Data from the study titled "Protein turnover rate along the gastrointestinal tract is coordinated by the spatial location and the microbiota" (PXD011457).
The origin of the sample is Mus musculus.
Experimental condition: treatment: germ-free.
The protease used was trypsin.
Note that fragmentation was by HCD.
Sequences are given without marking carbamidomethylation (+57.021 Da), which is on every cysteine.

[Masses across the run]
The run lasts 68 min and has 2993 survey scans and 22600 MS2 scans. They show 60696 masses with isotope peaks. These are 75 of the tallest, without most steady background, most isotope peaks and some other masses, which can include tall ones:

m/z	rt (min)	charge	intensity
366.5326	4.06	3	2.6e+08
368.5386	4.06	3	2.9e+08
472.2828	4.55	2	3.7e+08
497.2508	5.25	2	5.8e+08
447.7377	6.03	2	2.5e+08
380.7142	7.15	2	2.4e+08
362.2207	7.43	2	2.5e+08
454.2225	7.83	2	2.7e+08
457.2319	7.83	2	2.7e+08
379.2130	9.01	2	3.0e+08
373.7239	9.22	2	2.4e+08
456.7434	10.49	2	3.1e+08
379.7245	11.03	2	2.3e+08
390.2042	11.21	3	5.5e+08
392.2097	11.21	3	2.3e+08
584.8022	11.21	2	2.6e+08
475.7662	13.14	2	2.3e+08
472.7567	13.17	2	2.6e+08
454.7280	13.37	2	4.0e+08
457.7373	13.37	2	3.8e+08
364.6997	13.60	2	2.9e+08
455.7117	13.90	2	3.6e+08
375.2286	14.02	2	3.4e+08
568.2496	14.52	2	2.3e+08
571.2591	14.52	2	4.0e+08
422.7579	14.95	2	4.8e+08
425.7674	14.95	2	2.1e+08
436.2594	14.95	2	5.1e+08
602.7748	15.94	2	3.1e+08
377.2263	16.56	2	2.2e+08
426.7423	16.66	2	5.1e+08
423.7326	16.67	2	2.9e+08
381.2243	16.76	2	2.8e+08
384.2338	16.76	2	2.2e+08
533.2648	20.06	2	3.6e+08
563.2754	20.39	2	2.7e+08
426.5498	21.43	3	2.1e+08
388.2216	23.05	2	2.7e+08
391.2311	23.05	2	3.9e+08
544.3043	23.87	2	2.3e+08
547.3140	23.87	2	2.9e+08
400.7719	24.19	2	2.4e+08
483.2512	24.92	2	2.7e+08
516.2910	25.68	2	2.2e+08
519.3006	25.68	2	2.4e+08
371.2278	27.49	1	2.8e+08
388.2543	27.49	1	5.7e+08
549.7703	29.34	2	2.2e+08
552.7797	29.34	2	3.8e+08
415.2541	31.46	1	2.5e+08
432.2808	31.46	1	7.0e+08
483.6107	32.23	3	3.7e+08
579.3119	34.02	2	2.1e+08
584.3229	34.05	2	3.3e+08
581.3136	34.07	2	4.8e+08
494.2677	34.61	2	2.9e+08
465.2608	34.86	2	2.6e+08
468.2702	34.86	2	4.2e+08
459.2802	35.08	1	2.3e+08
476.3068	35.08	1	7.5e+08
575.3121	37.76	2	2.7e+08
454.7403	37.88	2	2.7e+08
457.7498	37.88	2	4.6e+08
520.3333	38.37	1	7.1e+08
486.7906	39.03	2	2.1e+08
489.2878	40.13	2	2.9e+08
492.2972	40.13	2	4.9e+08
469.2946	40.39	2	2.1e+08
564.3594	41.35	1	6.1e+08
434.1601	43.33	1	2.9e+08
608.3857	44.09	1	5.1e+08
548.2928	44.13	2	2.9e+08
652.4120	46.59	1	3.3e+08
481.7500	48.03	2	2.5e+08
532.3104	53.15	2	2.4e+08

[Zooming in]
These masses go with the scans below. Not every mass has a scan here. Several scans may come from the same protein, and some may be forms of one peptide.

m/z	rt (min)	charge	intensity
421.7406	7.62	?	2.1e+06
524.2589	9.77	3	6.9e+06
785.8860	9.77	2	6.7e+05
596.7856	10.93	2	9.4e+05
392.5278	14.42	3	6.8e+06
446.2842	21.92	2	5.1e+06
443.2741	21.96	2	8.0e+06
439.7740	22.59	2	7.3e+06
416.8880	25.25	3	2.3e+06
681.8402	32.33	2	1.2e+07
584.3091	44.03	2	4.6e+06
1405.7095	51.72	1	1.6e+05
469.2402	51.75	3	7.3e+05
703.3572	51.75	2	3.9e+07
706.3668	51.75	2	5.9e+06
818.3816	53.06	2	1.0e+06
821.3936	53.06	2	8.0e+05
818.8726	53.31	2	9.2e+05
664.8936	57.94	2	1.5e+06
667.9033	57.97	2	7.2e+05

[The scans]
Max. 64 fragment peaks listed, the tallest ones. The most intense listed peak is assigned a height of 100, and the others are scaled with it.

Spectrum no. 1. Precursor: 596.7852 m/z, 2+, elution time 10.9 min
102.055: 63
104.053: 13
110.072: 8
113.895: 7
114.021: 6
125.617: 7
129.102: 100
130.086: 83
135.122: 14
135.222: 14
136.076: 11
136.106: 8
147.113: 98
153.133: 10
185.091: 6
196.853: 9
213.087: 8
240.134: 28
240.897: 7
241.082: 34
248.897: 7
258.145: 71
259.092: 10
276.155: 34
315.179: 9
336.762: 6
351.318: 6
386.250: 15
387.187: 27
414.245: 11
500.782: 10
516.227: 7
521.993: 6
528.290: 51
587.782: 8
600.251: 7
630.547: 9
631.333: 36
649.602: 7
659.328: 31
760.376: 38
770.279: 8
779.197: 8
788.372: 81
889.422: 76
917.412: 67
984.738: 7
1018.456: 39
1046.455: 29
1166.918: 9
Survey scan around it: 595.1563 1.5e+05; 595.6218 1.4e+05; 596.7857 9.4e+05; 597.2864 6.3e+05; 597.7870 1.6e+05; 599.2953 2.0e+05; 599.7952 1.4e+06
Annotation:
y1	147.113
y2	276.155
b3	315.179
b4	414.245
b5	528.290
b6	659.328
b7	788.372
b8	917.412
b9	1046.455
y1-H2O	129.102
y1-NH3	130.086
y2-H2O	258.145
y3-H2O	387.187
y4-H2O	516.227
y9-H2O	1018.456
a4	386.250
a6	631.333
a7	760.376
a8	889.422
precursor-H2O^2	587.782
int(EE-H2O)	241.082
int(EE)	259.092
Imm-E	102.055
Imm-M	104.053
Top candidate: RSAVNMEEEK
Posterior probability: 99%
Source protein: Alpha-mannosidase 2 (Man2a1, P27046)

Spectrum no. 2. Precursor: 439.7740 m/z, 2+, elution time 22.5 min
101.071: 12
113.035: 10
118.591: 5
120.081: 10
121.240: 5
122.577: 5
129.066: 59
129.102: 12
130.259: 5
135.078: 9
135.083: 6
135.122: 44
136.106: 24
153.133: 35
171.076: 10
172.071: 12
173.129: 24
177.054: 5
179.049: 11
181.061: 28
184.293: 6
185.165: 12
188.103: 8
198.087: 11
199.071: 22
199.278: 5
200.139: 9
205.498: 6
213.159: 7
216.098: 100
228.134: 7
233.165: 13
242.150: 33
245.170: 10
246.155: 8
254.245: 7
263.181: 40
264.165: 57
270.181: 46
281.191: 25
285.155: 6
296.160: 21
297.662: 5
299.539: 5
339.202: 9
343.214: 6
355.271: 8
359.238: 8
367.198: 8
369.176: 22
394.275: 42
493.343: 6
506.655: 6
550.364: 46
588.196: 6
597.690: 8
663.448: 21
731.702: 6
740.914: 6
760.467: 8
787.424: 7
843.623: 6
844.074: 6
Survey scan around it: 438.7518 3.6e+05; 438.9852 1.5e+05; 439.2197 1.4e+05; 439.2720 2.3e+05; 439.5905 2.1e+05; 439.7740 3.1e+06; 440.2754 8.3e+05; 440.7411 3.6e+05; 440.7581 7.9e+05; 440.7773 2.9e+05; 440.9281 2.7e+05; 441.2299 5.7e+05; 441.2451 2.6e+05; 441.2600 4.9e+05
Annotation:
y1	153.133
y2	281.191
y3	394.275
y4	493.343
y5	550.364
y6	663.448
b2	216.098
y1-H2O	135.122
y1-NH3	136.106
y2-H2O	263.181
y2-NH3	264.165
y7-NH3	760.467
b2-H2O	198.087
b2-NH3	199.071
b4-NH3	369.176
a2	188.103
int(VI-CO)	185.165
int(NL-CO)	200.139
int(VI)	213.159
int(NL)	228.134
int(IQ)	242.150
int(LGV)	270.181
int(NLG)	285.155
Imm-Q	101.071
Top candidate: TNLGVIQK[Label:13C(6)]
Posterior probability: 99%
Source protein: Protein-glutamine gamma-glutamyltransferase 4 (Tgm4, Q8BZH1)

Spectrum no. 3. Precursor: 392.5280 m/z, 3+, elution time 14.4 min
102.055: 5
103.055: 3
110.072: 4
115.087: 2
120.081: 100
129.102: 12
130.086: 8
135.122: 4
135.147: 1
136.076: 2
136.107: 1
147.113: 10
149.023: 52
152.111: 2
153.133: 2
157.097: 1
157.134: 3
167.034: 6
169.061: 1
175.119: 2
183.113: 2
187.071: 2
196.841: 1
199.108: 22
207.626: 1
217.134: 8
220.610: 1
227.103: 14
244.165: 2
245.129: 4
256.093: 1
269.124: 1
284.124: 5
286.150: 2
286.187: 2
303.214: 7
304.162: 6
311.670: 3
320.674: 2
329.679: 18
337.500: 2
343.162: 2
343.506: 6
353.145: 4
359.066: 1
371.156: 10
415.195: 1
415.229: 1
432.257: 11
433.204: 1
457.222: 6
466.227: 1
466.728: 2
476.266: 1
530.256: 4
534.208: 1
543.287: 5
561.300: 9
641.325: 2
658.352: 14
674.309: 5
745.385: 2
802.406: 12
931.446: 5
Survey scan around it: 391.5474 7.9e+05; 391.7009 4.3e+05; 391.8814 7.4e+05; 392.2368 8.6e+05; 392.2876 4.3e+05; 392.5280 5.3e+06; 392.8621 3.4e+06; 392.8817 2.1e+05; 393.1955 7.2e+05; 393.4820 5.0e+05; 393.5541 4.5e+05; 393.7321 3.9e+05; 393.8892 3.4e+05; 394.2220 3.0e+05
Annotation:
y1	147.113
y2	303.214
y2^2	152.111
y3	432.257
y4	561.300
y5	658.352
y5^2	329.679
y6	745.385
y7	802.406
y8	931.446
y8^2	466.227
y9^3	343.506
b2	245.129
y1-H2O	129.102
y1-NH3	130.086
y2-NH3	286.187
y3-NH3	415.229
y3-H2O^2	207.626
y4-H2O	543.287
y5-NH3	641.325
y5-H2O^2	320.674
y8-H2O^2	457.222
a2	217.134
int(EG-H2O)	169.061
int(EG)	187.071
int(PE-CO)	199.108
int(PE)	227.103
int(PEG)	284.124
int(ER)	286.150
int(PEGS)	371.156
int(EER)	415.195
Imm-E	102.055
Imm-F	120.081
Top candidate: FPEGSPEERK
Posterior probability: 99%
Source protein: Protein-glutamine gamma-glutamyltransferase 4 (Tgm4, Q8BZH1)

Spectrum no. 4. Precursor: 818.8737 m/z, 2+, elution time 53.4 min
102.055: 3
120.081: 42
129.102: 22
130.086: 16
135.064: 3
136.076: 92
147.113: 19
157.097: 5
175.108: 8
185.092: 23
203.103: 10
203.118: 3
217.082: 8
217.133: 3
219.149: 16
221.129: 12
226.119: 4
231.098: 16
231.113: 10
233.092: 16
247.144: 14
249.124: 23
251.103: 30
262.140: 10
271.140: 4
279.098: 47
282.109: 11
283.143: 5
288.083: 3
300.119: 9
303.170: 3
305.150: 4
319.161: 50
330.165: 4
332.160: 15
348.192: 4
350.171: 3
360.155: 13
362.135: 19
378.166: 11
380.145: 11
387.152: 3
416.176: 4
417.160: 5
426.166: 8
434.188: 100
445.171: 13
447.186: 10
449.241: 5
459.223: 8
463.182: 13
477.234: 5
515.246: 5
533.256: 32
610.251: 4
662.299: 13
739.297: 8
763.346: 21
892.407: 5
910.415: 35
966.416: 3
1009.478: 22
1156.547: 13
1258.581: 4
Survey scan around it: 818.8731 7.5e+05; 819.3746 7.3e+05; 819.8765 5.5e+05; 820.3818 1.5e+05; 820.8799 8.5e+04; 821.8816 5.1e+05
Annotation:
y1	147.113
y2	262.140
y3	319.161
y4	434.188
y5	533.256
y6	662.299
y7	763.346
y8	910.415
y9	1009.478
y10	1156.547
b2	279.098
b3	380.145
y1-H2O	129.102
y1-NH3	130.086
y4-H2O	416.176
y4-NH3	417.160
y5-H2O	515.246
y8-H2O	892.407
b3-H2O	362.135
b4-H2O	463.182
b5-H2O	610.251
a2	251.103
int(TT-CO)	175.108
int(TT-H2O)	185.092
int(TT)	203.103
int(DT)	217.082
int(FV-CO)	219.149
int(TF-CO)	221.129
int(TE)	231.098
int(TF-H2O)	231.113
int(FV)	247.144
int(TF)	249.124
int(N[Deamidated]GD)	288.083
int(TEV)	330.165
int(TTF-H2O)	332.160
int(TFV)	348.192
int(TTF)	350.171
int(FTE-H2O)	360.155
int(FTE)	378.166
int(VN[Deamidated]GD)	387.152
int(TTFV)	449.241
int(VFTE)	477.234
Imm-E	102.055
Imm-F	120.081
Imm-Y	136.076
Top candidate: YDTTFVFTEVN[Deamidated]GDK
Posterior probability: 99%
Source protein: Protein-glutamine gamma-glutamyltransferase 4 (Tgm4, Q8BZH1)

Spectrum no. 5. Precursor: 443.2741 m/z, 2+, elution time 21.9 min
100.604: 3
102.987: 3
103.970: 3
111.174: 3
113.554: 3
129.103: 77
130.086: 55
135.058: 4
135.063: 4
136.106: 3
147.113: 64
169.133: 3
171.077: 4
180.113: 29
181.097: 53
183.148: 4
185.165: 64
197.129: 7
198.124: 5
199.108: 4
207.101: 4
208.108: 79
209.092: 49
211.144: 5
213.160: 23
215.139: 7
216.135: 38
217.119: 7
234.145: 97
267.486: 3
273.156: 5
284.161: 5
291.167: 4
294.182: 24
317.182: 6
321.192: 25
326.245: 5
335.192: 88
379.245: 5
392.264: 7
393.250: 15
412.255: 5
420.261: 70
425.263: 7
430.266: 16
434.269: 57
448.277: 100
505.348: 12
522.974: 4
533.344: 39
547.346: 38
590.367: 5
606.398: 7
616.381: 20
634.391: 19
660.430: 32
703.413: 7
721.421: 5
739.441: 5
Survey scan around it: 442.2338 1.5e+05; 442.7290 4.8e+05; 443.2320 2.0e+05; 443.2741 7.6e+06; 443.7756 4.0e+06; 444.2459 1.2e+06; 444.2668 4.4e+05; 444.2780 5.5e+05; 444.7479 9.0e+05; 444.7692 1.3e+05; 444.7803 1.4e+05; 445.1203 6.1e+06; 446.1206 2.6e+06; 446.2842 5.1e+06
Annotation:
y1	147.113
y2	234.145
y3	335.192
y4	448.277
y5	547.346
y6	660.430
y7^2	379.245
b7	739.441
y1-H2O	129.103
y1-NH3	130.086
y2-H2O	216.135
y2-NH3	217.119
y3-H2O	317.182
y4-H2O	430.266
b2-H2O	208.108
b2-NH3	209.092
b3-H2O	321.192
b4-H2O	420.261
b5-H2O	533.344
b6-H2O	634.391
b7-H2O	721.421
a2	198.124
precursor-H2O^2	434.269
int(PL-CO)	183.148
int(LV-CO)	185.165
int(IT-H2O)	197.129
int(PL)	211.144
int(LV)	213.160
int(IT)	215.139
int(LVI)	326.245
Top candidate: QPLVITSK
Posterior probability: 99%
Source protein: Protein-glutamine gamma-glutamyltransferase 4 (Tgm4, Q8BZH1)

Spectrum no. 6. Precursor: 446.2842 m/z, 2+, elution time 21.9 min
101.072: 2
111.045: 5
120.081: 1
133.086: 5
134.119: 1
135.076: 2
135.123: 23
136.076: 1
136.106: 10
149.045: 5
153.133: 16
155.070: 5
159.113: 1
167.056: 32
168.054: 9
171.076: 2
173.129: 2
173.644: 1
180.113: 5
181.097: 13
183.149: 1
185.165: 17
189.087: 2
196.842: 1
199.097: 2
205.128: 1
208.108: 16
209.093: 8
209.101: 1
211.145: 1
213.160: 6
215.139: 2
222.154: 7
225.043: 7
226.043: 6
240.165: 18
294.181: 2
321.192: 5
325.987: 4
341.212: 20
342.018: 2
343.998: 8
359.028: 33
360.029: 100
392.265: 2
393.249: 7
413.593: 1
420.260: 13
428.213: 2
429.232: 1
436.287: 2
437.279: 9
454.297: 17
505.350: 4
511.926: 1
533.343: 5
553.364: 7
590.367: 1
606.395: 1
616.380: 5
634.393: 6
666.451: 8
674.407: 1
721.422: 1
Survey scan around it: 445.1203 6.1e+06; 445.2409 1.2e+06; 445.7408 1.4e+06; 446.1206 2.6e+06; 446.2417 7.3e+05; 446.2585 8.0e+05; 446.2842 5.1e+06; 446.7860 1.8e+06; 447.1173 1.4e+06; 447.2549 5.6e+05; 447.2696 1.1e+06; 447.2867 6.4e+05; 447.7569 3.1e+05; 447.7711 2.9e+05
Relative to scan 5, this peptide measures about 6.02 Da heavier. Moved by the same mass: that scan's y1 to 153.133, y2 to 240.165, y3 to 341.212, y4 to 454.297, y5 to 553.364.
Annotation:
y1	153.133
y2	240.165
y3	341.212
y4	454.297
y5	553.364
y6	666.451
y1-H2O	135.123
y1-NH3	136.106
y2-H2O	222.154
y4-H2O	436.287
b2-H2O	208.108
b2-NH3	209.093
b3-H2O	321.192
b4-H2O	420.260
b5-H2O	533.343
b6-H2O	634.393
b7-H2O	721.422
a1	101.072
precursor-H2O^2	437.279
Top candidate: QPLVITSK[Label:13C(6)]
Posterior probability: 99%
Source protein: Protein-glutamine gamma-glutamyltransferase 4 (Tgm4, Q8BZH1)

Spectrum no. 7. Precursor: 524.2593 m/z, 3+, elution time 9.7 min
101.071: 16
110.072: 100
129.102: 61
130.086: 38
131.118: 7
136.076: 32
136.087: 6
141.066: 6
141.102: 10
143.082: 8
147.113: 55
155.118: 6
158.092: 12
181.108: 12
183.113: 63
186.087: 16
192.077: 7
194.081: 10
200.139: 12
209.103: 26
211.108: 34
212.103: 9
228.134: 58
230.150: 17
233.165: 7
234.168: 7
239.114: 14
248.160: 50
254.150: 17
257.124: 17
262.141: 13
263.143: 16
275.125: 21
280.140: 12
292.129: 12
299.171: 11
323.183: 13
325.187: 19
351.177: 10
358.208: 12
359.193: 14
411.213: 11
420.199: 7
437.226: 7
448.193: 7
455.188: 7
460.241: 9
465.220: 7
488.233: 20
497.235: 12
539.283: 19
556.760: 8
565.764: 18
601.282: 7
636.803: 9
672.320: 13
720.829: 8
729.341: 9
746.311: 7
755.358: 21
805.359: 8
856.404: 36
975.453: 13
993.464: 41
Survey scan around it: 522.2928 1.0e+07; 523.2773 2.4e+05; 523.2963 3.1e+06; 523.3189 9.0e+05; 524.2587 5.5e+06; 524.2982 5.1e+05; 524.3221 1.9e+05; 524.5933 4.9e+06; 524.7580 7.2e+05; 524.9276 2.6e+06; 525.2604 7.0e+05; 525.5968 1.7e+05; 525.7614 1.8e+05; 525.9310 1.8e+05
Annotation:
y1	147.113
y2	248.160
y4	539.283
y6	755.358
y7	856.404
y8	993.464
y8^2	497.235
y9^2	565.764
y10^2	601.282
y11^2	636.803
y12^2	672.320
y13^2	729.341
b2	228.134
b3	299.171
y1-H2O	129.102
y1-NH3	130.086
y2-H2O	230.150
y3-H2O	358.208
y3-NH3	359.193
y8-H2O	975.453
y8-H2O^2	488.233
y9-H2O^2	556.760
y13-NH3^2	720.829
b2-NH3	211.108
a2	200.139
int(AA)	143.082
int(NA-CO)	158.092
int(AH-CO)	181.108
int(NA)	186.087
int(AH)	209.103
int(HT)	239.114
int(NAA)	257.124
int(HH)	275.125
int(AAH)	280.140
int(YQ)	292.129
int(AAAH)	351.177
int(HTSE)	455.188
Imm-Q	101.071
Imm-H	110.072
Imm-Y	136.076
Top candidate: LNAAAHHTSEYQTK
Posterior probability: 99%
Source protein: Protein-glutamine gamma-glutamyltransferase 4 (Tgm4, Q8BZH1)

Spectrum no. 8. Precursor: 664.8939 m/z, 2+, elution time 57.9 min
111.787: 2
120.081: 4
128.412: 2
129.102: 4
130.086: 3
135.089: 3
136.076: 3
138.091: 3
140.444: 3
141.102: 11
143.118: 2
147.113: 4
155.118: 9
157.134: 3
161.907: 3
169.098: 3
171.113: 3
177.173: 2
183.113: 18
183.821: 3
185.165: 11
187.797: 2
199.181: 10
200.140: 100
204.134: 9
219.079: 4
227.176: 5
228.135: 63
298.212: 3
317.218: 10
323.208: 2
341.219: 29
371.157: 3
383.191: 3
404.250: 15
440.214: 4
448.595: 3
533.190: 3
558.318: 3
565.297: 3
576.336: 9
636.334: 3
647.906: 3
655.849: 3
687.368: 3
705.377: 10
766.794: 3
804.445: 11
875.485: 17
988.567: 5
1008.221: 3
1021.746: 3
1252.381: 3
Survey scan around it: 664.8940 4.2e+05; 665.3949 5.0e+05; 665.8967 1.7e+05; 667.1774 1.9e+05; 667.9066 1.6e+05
Annotation:
y1	147.113
y2	204.134
y3	317.218
y4	404.250
y6	576.336
y7	705.377
y8	804.445
y9	875.485
y10	988.567
b2	228.135
b3	341.219
y1-H2O	129.102
y1-NH3	130.086
y7-H2O	687.368
b3-H2O	323.208
a2	200.140
int(AV-CO)	143.118
int(AV)	171.113
int(IL-CO)	199.181
int(IL)	227.176
int(LIA)	298.212
Top candidate: NILIAVETASLGK
Posterior probability: 50%
Alternatives: NILIAVETASIGK (confidence 50%)
Source protein: Protein-glutamine gamma-glutamyltransferase 4 (Tgm4, Q8BZH1)

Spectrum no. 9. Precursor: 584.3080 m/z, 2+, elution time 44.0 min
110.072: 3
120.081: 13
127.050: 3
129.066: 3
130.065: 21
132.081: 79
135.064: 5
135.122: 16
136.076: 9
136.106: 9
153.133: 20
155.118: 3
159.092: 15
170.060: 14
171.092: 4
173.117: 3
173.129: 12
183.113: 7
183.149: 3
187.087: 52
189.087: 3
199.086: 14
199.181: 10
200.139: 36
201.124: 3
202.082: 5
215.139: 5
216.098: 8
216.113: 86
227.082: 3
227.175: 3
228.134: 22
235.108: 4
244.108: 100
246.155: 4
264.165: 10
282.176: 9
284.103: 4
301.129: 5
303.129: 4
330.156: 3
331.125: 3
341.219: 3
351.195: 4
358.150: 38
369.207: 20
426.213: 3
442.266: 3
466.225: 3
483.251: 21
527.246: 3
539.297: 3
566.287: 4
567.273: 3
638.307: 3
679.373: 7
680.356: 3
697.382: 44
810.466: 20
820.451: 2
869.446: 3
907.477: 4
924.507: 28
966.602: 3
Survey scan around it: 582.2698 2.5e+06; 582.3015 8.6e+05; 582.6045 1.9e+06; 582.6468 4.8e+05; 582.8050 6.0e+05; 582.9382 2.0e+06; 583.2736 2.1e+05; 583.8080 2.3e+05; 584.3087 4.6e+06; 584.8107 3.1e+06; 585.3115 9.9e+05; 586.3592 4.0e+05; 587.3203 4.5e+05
Annotation:
y1	153.133
y2	282.176
y3	369.207
y4	483.251
y6	697.382
y7	810.466
y8	924.507
b2	244.108
b3	358.150
y1-H2O	135.122
y1-NH3	136.106
y2-H2O	264.165
y3-H2O	351.195
y4-NH3	466.225
y5-H2O	566.287
y5-NH3	567.273
y6-H2O	679.373
y6-NH3	680.356
y8-NH3	907.477
a2	216.113
a3	330.156
int(IL-CO)	199.181
int(NI-CO)	200.139
int(NS)	202.082
int(LT)	215.139
int(TN)	216.098
int(IL)	227.175
int(NI)	228.134
int(WN)	301.129
int(TNS)	303.129
int(NSE)	331.125
int(NIL)	341.219
int(NILT)	442.266
Imm-W	159.092
Top candidate: GWNILTNSEK[Label:13C(6)]
Posterior probability: 99%
Source protein: NADH-ubiquinone oxidoreductase 75 kDa subunit, mitochondrial (Ndufs1, Q91VD9)

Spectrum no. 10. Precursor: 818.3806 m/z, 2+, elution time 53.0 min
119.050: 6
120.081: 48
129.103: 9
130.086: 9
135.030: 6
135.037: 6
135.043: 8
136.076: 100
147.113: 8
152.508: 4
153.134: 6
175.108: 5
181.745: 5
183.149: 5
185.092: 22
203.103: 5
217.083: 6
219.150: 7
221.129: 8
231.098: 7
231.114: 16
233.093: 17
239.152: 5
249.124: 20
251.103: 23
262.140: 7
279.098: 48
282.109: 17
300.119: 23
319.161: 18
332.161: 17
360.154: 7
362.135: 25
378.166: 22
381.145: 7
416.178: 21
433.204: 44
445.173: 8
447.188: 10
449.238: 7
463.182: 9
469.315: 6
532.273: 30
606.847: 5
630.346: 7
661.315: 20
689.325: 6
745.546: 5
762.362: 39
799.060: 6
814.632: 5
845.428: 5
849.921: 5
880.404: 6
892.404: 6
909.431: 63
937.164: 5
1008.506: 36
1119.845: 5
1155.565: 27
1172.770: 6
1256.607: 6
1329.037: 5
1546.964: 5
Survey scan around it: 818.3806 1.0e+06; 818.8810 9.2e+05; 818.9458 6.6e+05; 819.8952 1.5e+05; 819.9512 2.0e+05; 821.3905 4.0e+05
Against scan 4, the neutral mass is about 0.99 Da lighter. Recurring here: scan 4's b2, y1, y2 and y3. Shifted by that mass: that scan's y4 to 433.204, y5 to 532.273, y6 to 661.315, y7 to 762.362, y8 to 909.431.
Annotation:
y1	147.113
y2	262.140
y3	319.161
y4	433.204
y5	532.273
y6	661.315
y7	762.362
y8	909.431
y9	1008.506
y10	1155.565
y11	1256.607
b2	279.098
y1-H2O	129.103
y1-NH3	130.086
y4-NH3	416.178
y8-NH3	892.404
b3-H2O	362.135
b4-H2O	463.182
a2	251.103
int(TT-CO)	175.108
int(TT-H2O)	185.092
int(TT)	203.103
int(DT)	217.083
int(TF-CO)	221.129
int(TE)	231.098
int(TF-H2O)	231.114
int(TF)	249.124
int(FTE-H2O)	360.154
int(FTE)	378.166
int(TTFV)	449.238
Imm-F	120.081
Imm-Y	136.076
Top candidate: YDTTFVFTEVNGDK
Posterior probability: 99%
Source protein: Protein-glutamine gamma-glutamyltransferase 4 (Tgm4, Q8BZH1)

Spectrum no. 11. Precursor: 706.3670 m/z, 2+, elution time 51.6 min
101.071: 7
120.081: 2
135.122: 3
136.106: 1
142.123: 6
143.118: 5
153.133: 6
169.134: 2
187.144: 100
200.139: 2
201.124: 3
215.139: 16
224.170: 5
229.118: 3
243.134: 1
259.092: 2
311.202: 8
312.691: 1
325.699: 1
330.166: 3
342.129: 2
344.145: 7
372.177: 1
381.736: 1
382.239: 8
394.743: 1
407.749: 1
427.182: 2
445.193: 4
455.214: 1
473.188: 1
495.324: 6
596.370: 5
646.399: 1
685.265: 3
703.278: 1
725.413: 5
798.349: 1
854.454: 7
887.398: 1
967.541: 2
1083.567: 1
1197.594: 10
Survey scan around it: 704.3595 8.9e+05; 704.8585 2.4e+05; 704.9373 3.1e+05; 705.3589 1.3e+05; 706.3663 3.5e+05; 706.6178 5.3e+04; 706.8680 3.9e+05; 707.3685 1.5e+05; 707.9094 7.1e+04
Annotation:
y1	153.133
y2	224.170
y3	311.202
y4	382.239
y5	495.324
y6	596.370
y7	725.413
y8	854.454
y9	967.541
y11	1197.594
b2	215.139
b3	330.166
b4	445.193
y1-H2O	135.122
y1-NH3	136.106
b4-H2O	427.182
b7-H2O	798.349
a2	187.144
int(ID-CO)	201.124
int(ID)	229.118
int(LE)	243.134
int(EE)	259.092
int(IDD)	344.145
int(LEE)	372.177
int(DDLE)	473.188
Top candidate: TIDDLEETLASAK[Label:13C(6)]
Posterior probability: 99%
Source protein: Isoform 2 of Tropomyosin beta chain (Tpm2, P58774-2)

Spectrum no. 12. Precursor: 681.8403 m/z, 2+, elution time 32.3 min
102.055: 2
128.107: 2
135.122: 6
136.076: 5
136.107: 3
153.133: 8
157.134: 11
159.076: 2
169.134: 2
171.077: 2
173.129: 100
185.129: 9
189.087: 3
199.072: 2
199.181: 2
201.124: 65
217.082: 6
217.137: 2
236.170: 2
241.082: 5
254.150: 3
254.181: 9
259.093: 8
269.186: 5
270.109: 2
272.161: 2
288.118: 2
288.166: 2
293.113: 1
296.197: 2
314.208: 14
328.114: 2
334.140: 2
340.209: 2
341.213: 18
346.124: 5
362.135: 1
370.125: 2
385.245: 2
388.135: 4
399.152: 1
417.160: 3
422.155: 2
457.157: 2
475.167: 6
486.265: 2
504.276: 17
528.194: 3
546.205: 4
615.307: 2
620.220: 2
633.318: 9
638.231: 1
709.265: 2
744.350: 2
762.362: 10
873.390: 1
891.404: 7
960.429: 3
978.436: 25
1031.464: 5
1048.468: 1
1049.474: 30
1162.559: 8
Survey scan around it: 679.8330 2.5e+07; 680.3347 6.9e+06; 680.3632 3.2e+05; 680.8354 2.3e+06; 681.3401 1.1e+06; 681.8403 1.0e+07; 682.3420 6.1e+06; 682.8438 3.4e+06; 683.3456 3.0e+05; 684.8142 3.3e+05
Annotation:
y1	153.133
y2	254.181
y3	341.213
y4	504.276
y5	633.318
y6	762.362
y7	891.404
y8	978.436
y9	1049.474
y10	1162.559
b2	201.124
b3	314.208
b4	385.245
y1-H2O	135.122
y1-NH3	136.107
y2-H2O	236.170
y4-H2O	486.265
y5-H2O	615.307
y6-H2O	744.350
y7-H2O	873.390
y8-H2O	960.429
y9-H2O	1031.464
b3-H2O	296.197
a2	173.129
int(IA-CO)	157.134
int(AS)	159.076
int(ST-H2O)	171.077
int(IA)	185.129
int(ST)	189.087
int(SE-H2O)	199.072
int(SE)	217.082
int(EE-H2O)	241.082
int(IAS-H2O)	254.150
int(EE)	259.093
int(ASE-H2O)	270.109
int(IAS)	272.161
int(ASE)	288.118
int(EY)	293.113
int(SEE-H2O)	328.114
int(SEE)	346.124
int(EEE-H2O)	370.125
int(EEE)	388.135
int(ASEE)	417.160
int(EEY)	422.155
int(SEEE)	475.167
Imm-E	102.055
Imm-Y	136.076
Top candidate: SLIASEEEYSTK[Label:13C(6)]
Posterior probability: 99%
Source protein: Isoform 2 of Tropomyosin beta chain (Tpm2, P58774-2)

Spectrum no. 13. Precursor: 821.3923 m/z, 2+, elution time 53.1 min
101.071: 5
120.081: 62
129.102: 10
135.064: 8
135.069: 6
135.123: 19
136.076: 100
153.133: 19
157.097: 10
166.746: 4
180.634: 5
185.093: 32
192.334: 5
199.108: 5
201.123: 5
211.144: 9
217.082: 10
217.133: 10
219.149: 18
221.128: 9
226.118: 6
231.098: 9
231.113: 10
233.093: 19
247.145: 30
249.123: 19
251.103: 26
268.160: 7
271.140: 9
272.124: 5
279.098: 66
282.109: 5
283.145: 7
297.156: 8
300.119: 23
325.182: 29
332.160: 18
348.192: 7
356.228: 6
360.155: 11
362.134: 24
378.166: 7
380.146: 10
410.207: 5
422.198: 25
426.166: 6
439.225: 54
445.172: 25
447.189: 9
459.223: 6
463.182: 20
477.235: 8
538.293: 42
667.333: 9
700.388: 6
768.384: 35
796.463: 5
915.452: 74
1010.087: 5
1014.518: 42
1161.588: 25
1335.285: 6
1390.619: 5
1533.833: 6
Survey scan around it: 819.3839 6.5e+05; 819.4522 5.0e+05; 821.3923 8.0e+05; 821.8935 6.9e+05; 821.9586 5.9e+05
Against scan 10, the neutral mass is about 6.02 Da heavier. The peaks in common include scan 10's b2. Moved by the same mass: that scan's y1 to 153.133, y2 to 268.160, y3 to 325.182, y4 to 439.225, y5 to 538.293.
Annotation:
y1	153.133
y2	268.160
y3	325.182
y4	439.225
y5	538.293
y6	667.333
y7	768.384
y8	915.452
y9	1014.518
y10	1161.588
b2	279.098
b3	380.146
y1-H2O	135.123
y4-NH3	422.198
b3-H2O	362.134
b4-H2O	463.182
a2	251.103
int(DT)	217.082
int(FV-CO)	219.149
int(TF-CO)	221.128
int(TE)	231.098
int(TF-H2O)	231.113
int(FV)	247.145
int(TF)	249.123
int(VNG)	271.140
int(TFV)	348.192
int(FTE-H2O)	360.155
int(FTE)	378.166
int(VFTE)	477.235
Imm-F	120.081
Imm-Y	136.076
Top candidate: YDTTFVFTEVNGDK[Label:13C(6)]
Posterior probability: 99%
Source protein: Protein-glutamine gamma-glutamyltransferase 4 (Tgm4, Q8BZH1)

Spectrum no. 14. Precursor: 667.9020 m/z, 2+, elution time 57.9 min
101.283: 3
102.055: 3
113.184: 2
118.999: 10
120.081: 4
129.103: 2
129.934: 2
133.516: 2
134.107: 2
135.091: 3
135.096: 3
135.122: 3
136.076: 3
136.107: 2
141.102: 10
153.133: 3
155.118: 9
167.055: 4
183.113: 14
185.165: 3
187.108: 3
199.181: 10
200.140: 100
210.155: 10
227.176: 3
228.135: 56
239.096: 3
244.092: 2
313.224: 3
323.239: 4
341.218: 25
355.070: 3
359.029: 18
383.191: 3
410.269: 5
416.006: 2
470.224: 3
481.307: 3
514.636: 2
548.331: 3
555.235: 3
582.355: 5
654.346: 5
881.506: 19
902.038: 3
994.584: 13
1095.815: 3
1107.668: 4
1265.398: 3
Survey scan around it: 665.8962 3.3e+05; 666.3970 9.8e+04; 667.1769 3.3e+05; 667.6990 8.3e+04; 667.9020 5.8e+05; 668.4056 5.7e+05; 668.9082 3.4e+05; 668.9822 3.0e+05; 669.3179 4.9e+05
Annotation:
y1	153.133
y2	210.155
y3	323.239
y4	410.269
y5	481.307
y6	582.355
y9	881.506
y10	994.584
y11	1107.668
b2	228.135
b3	341.218
y1-H2O	135.122
y1-NH3	136.107
a2	200.140
a3	313.224
int(IL-CO)	199.181
int(IL)	227.176
Imm-E	102.055
Top candidate: NILIAVETASLGK[Label:13C(6)]
Posterior probability: 50%
Alternatives: NILIAVETASIGK[Label:13C(6)] (confidence 50%)
Source protein: Protein-glutamine gamma-glutamyltransferase 4 (Tgm4, Q8BZH1)

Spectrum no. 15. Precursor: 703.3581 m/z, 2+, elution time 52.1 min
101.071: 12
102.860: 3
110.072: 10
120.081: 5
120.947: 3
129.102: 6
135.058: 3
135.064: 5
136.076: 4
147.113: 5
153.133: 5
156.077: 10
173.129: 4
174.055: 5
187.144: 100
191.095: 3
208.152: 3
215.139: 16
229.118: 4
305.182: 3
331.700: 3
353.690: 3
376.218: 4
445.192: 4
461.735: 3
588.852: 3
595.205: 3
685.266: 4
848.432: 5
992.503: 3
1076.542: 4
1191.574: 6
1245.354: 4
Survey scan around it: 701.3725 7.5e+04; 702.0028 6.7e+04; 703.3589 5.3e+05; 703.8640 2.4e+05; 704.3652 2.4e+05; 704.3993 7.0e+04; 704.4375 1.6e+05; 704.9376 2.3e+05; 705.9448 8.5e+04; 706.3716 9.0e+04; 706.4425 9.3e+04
Compared with scan 11, this peptide measures about 6.02 Da lighter. The peaks in common include scan 11's b2 and b4. Moved by the same mass: that scan's y1 to 147.113, y3 to 305.182, y4 to 376.218, y8 to 848.432, y11 to 1191.574.
Annotation:
y1	147.113
y3	305.182
y4	376.218
y8	848.432
y10	1076.542
y11	1191.574
b2	215.139
b4	445.192
y1-H2O	129.102
a2	187.144
int(ID)	229.118
Top candidate: TIDDLEETLASAK
Posterior probability: 99%
Source protein: Isoform 2 of Tropomyosin beta chain (Tpm2, P58774-2)

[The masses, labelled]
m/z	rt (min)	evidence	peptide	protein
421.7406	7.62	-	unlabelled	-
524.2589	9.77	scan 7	LNAAAHHTSEYQTK	Tgm4
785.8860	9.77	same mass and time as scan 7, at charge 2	LNAAAHHTSEYQTK	Tgm4
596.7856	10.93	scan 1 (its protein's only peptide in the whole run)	RSAVNMEEEK	Man2a1 (rests on one peptide)
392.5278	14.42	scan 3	FPEGSPEERK	Tgm4
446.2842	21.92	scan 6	QPLVITSK[Label:13C(6)]	Tgm4
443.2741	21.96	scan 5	QPLVITSK	Tgm4
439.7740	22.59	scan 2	TNLGVIQK[Label:13C(6)]	Tgm4
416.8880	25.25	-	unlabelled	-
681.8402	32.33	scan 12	SLIASEEEYSTK[Label:13C(6)]	Tpm2
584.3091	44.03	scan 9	GWNILTNSEK[Label:13C(6)]	Ndufs1
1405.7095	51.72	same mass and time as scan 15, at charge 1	TIDDLEETLASAK	Tpm2
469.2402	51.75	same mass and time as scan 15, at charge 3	TIDDLEETLASAK	Tpm2
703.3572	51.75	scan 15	TIDDLEETLASAK	Tpm2
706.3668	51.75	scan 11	TIDDLEETLASAK[Label:13C(6)]	Tpm2
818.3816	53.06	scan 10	YDTTFVFTEVNGDK	Tgm4
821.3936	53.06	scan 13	YDTTFVFTEVNGDK[Label:13C(6)]	Tgm4
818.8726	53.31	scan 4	YDTTFVFTEVN[Deamidated]GDK	Tgm4
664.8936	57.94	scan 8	NILIAVETASLGK (I or L uncertain)	Tgm4
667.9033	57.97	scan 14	NILIAVETASLGK[Label:13C(6)] (I or L uncertain)	Tgm4

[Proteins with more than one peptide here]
- Scans 2, 3, 4, 5, 6, 7, 8, 10, 13 and 14: 6 peptides of Protein-glutamine gamma-glutamyltransferase 4 (Tgm4, Q8BZH1). These scans cover residues 18-31, 367-380, 394-406, 427-436, 507-514 and 587-594 of its 670 residues.
- Scans 11, 12 and 15: 2 peptides of Isoform 2 of Tropomyosin beta chain (Tpm2, P58774-2). These scans cover residues 206-217 and 252-264 of its 284 residues.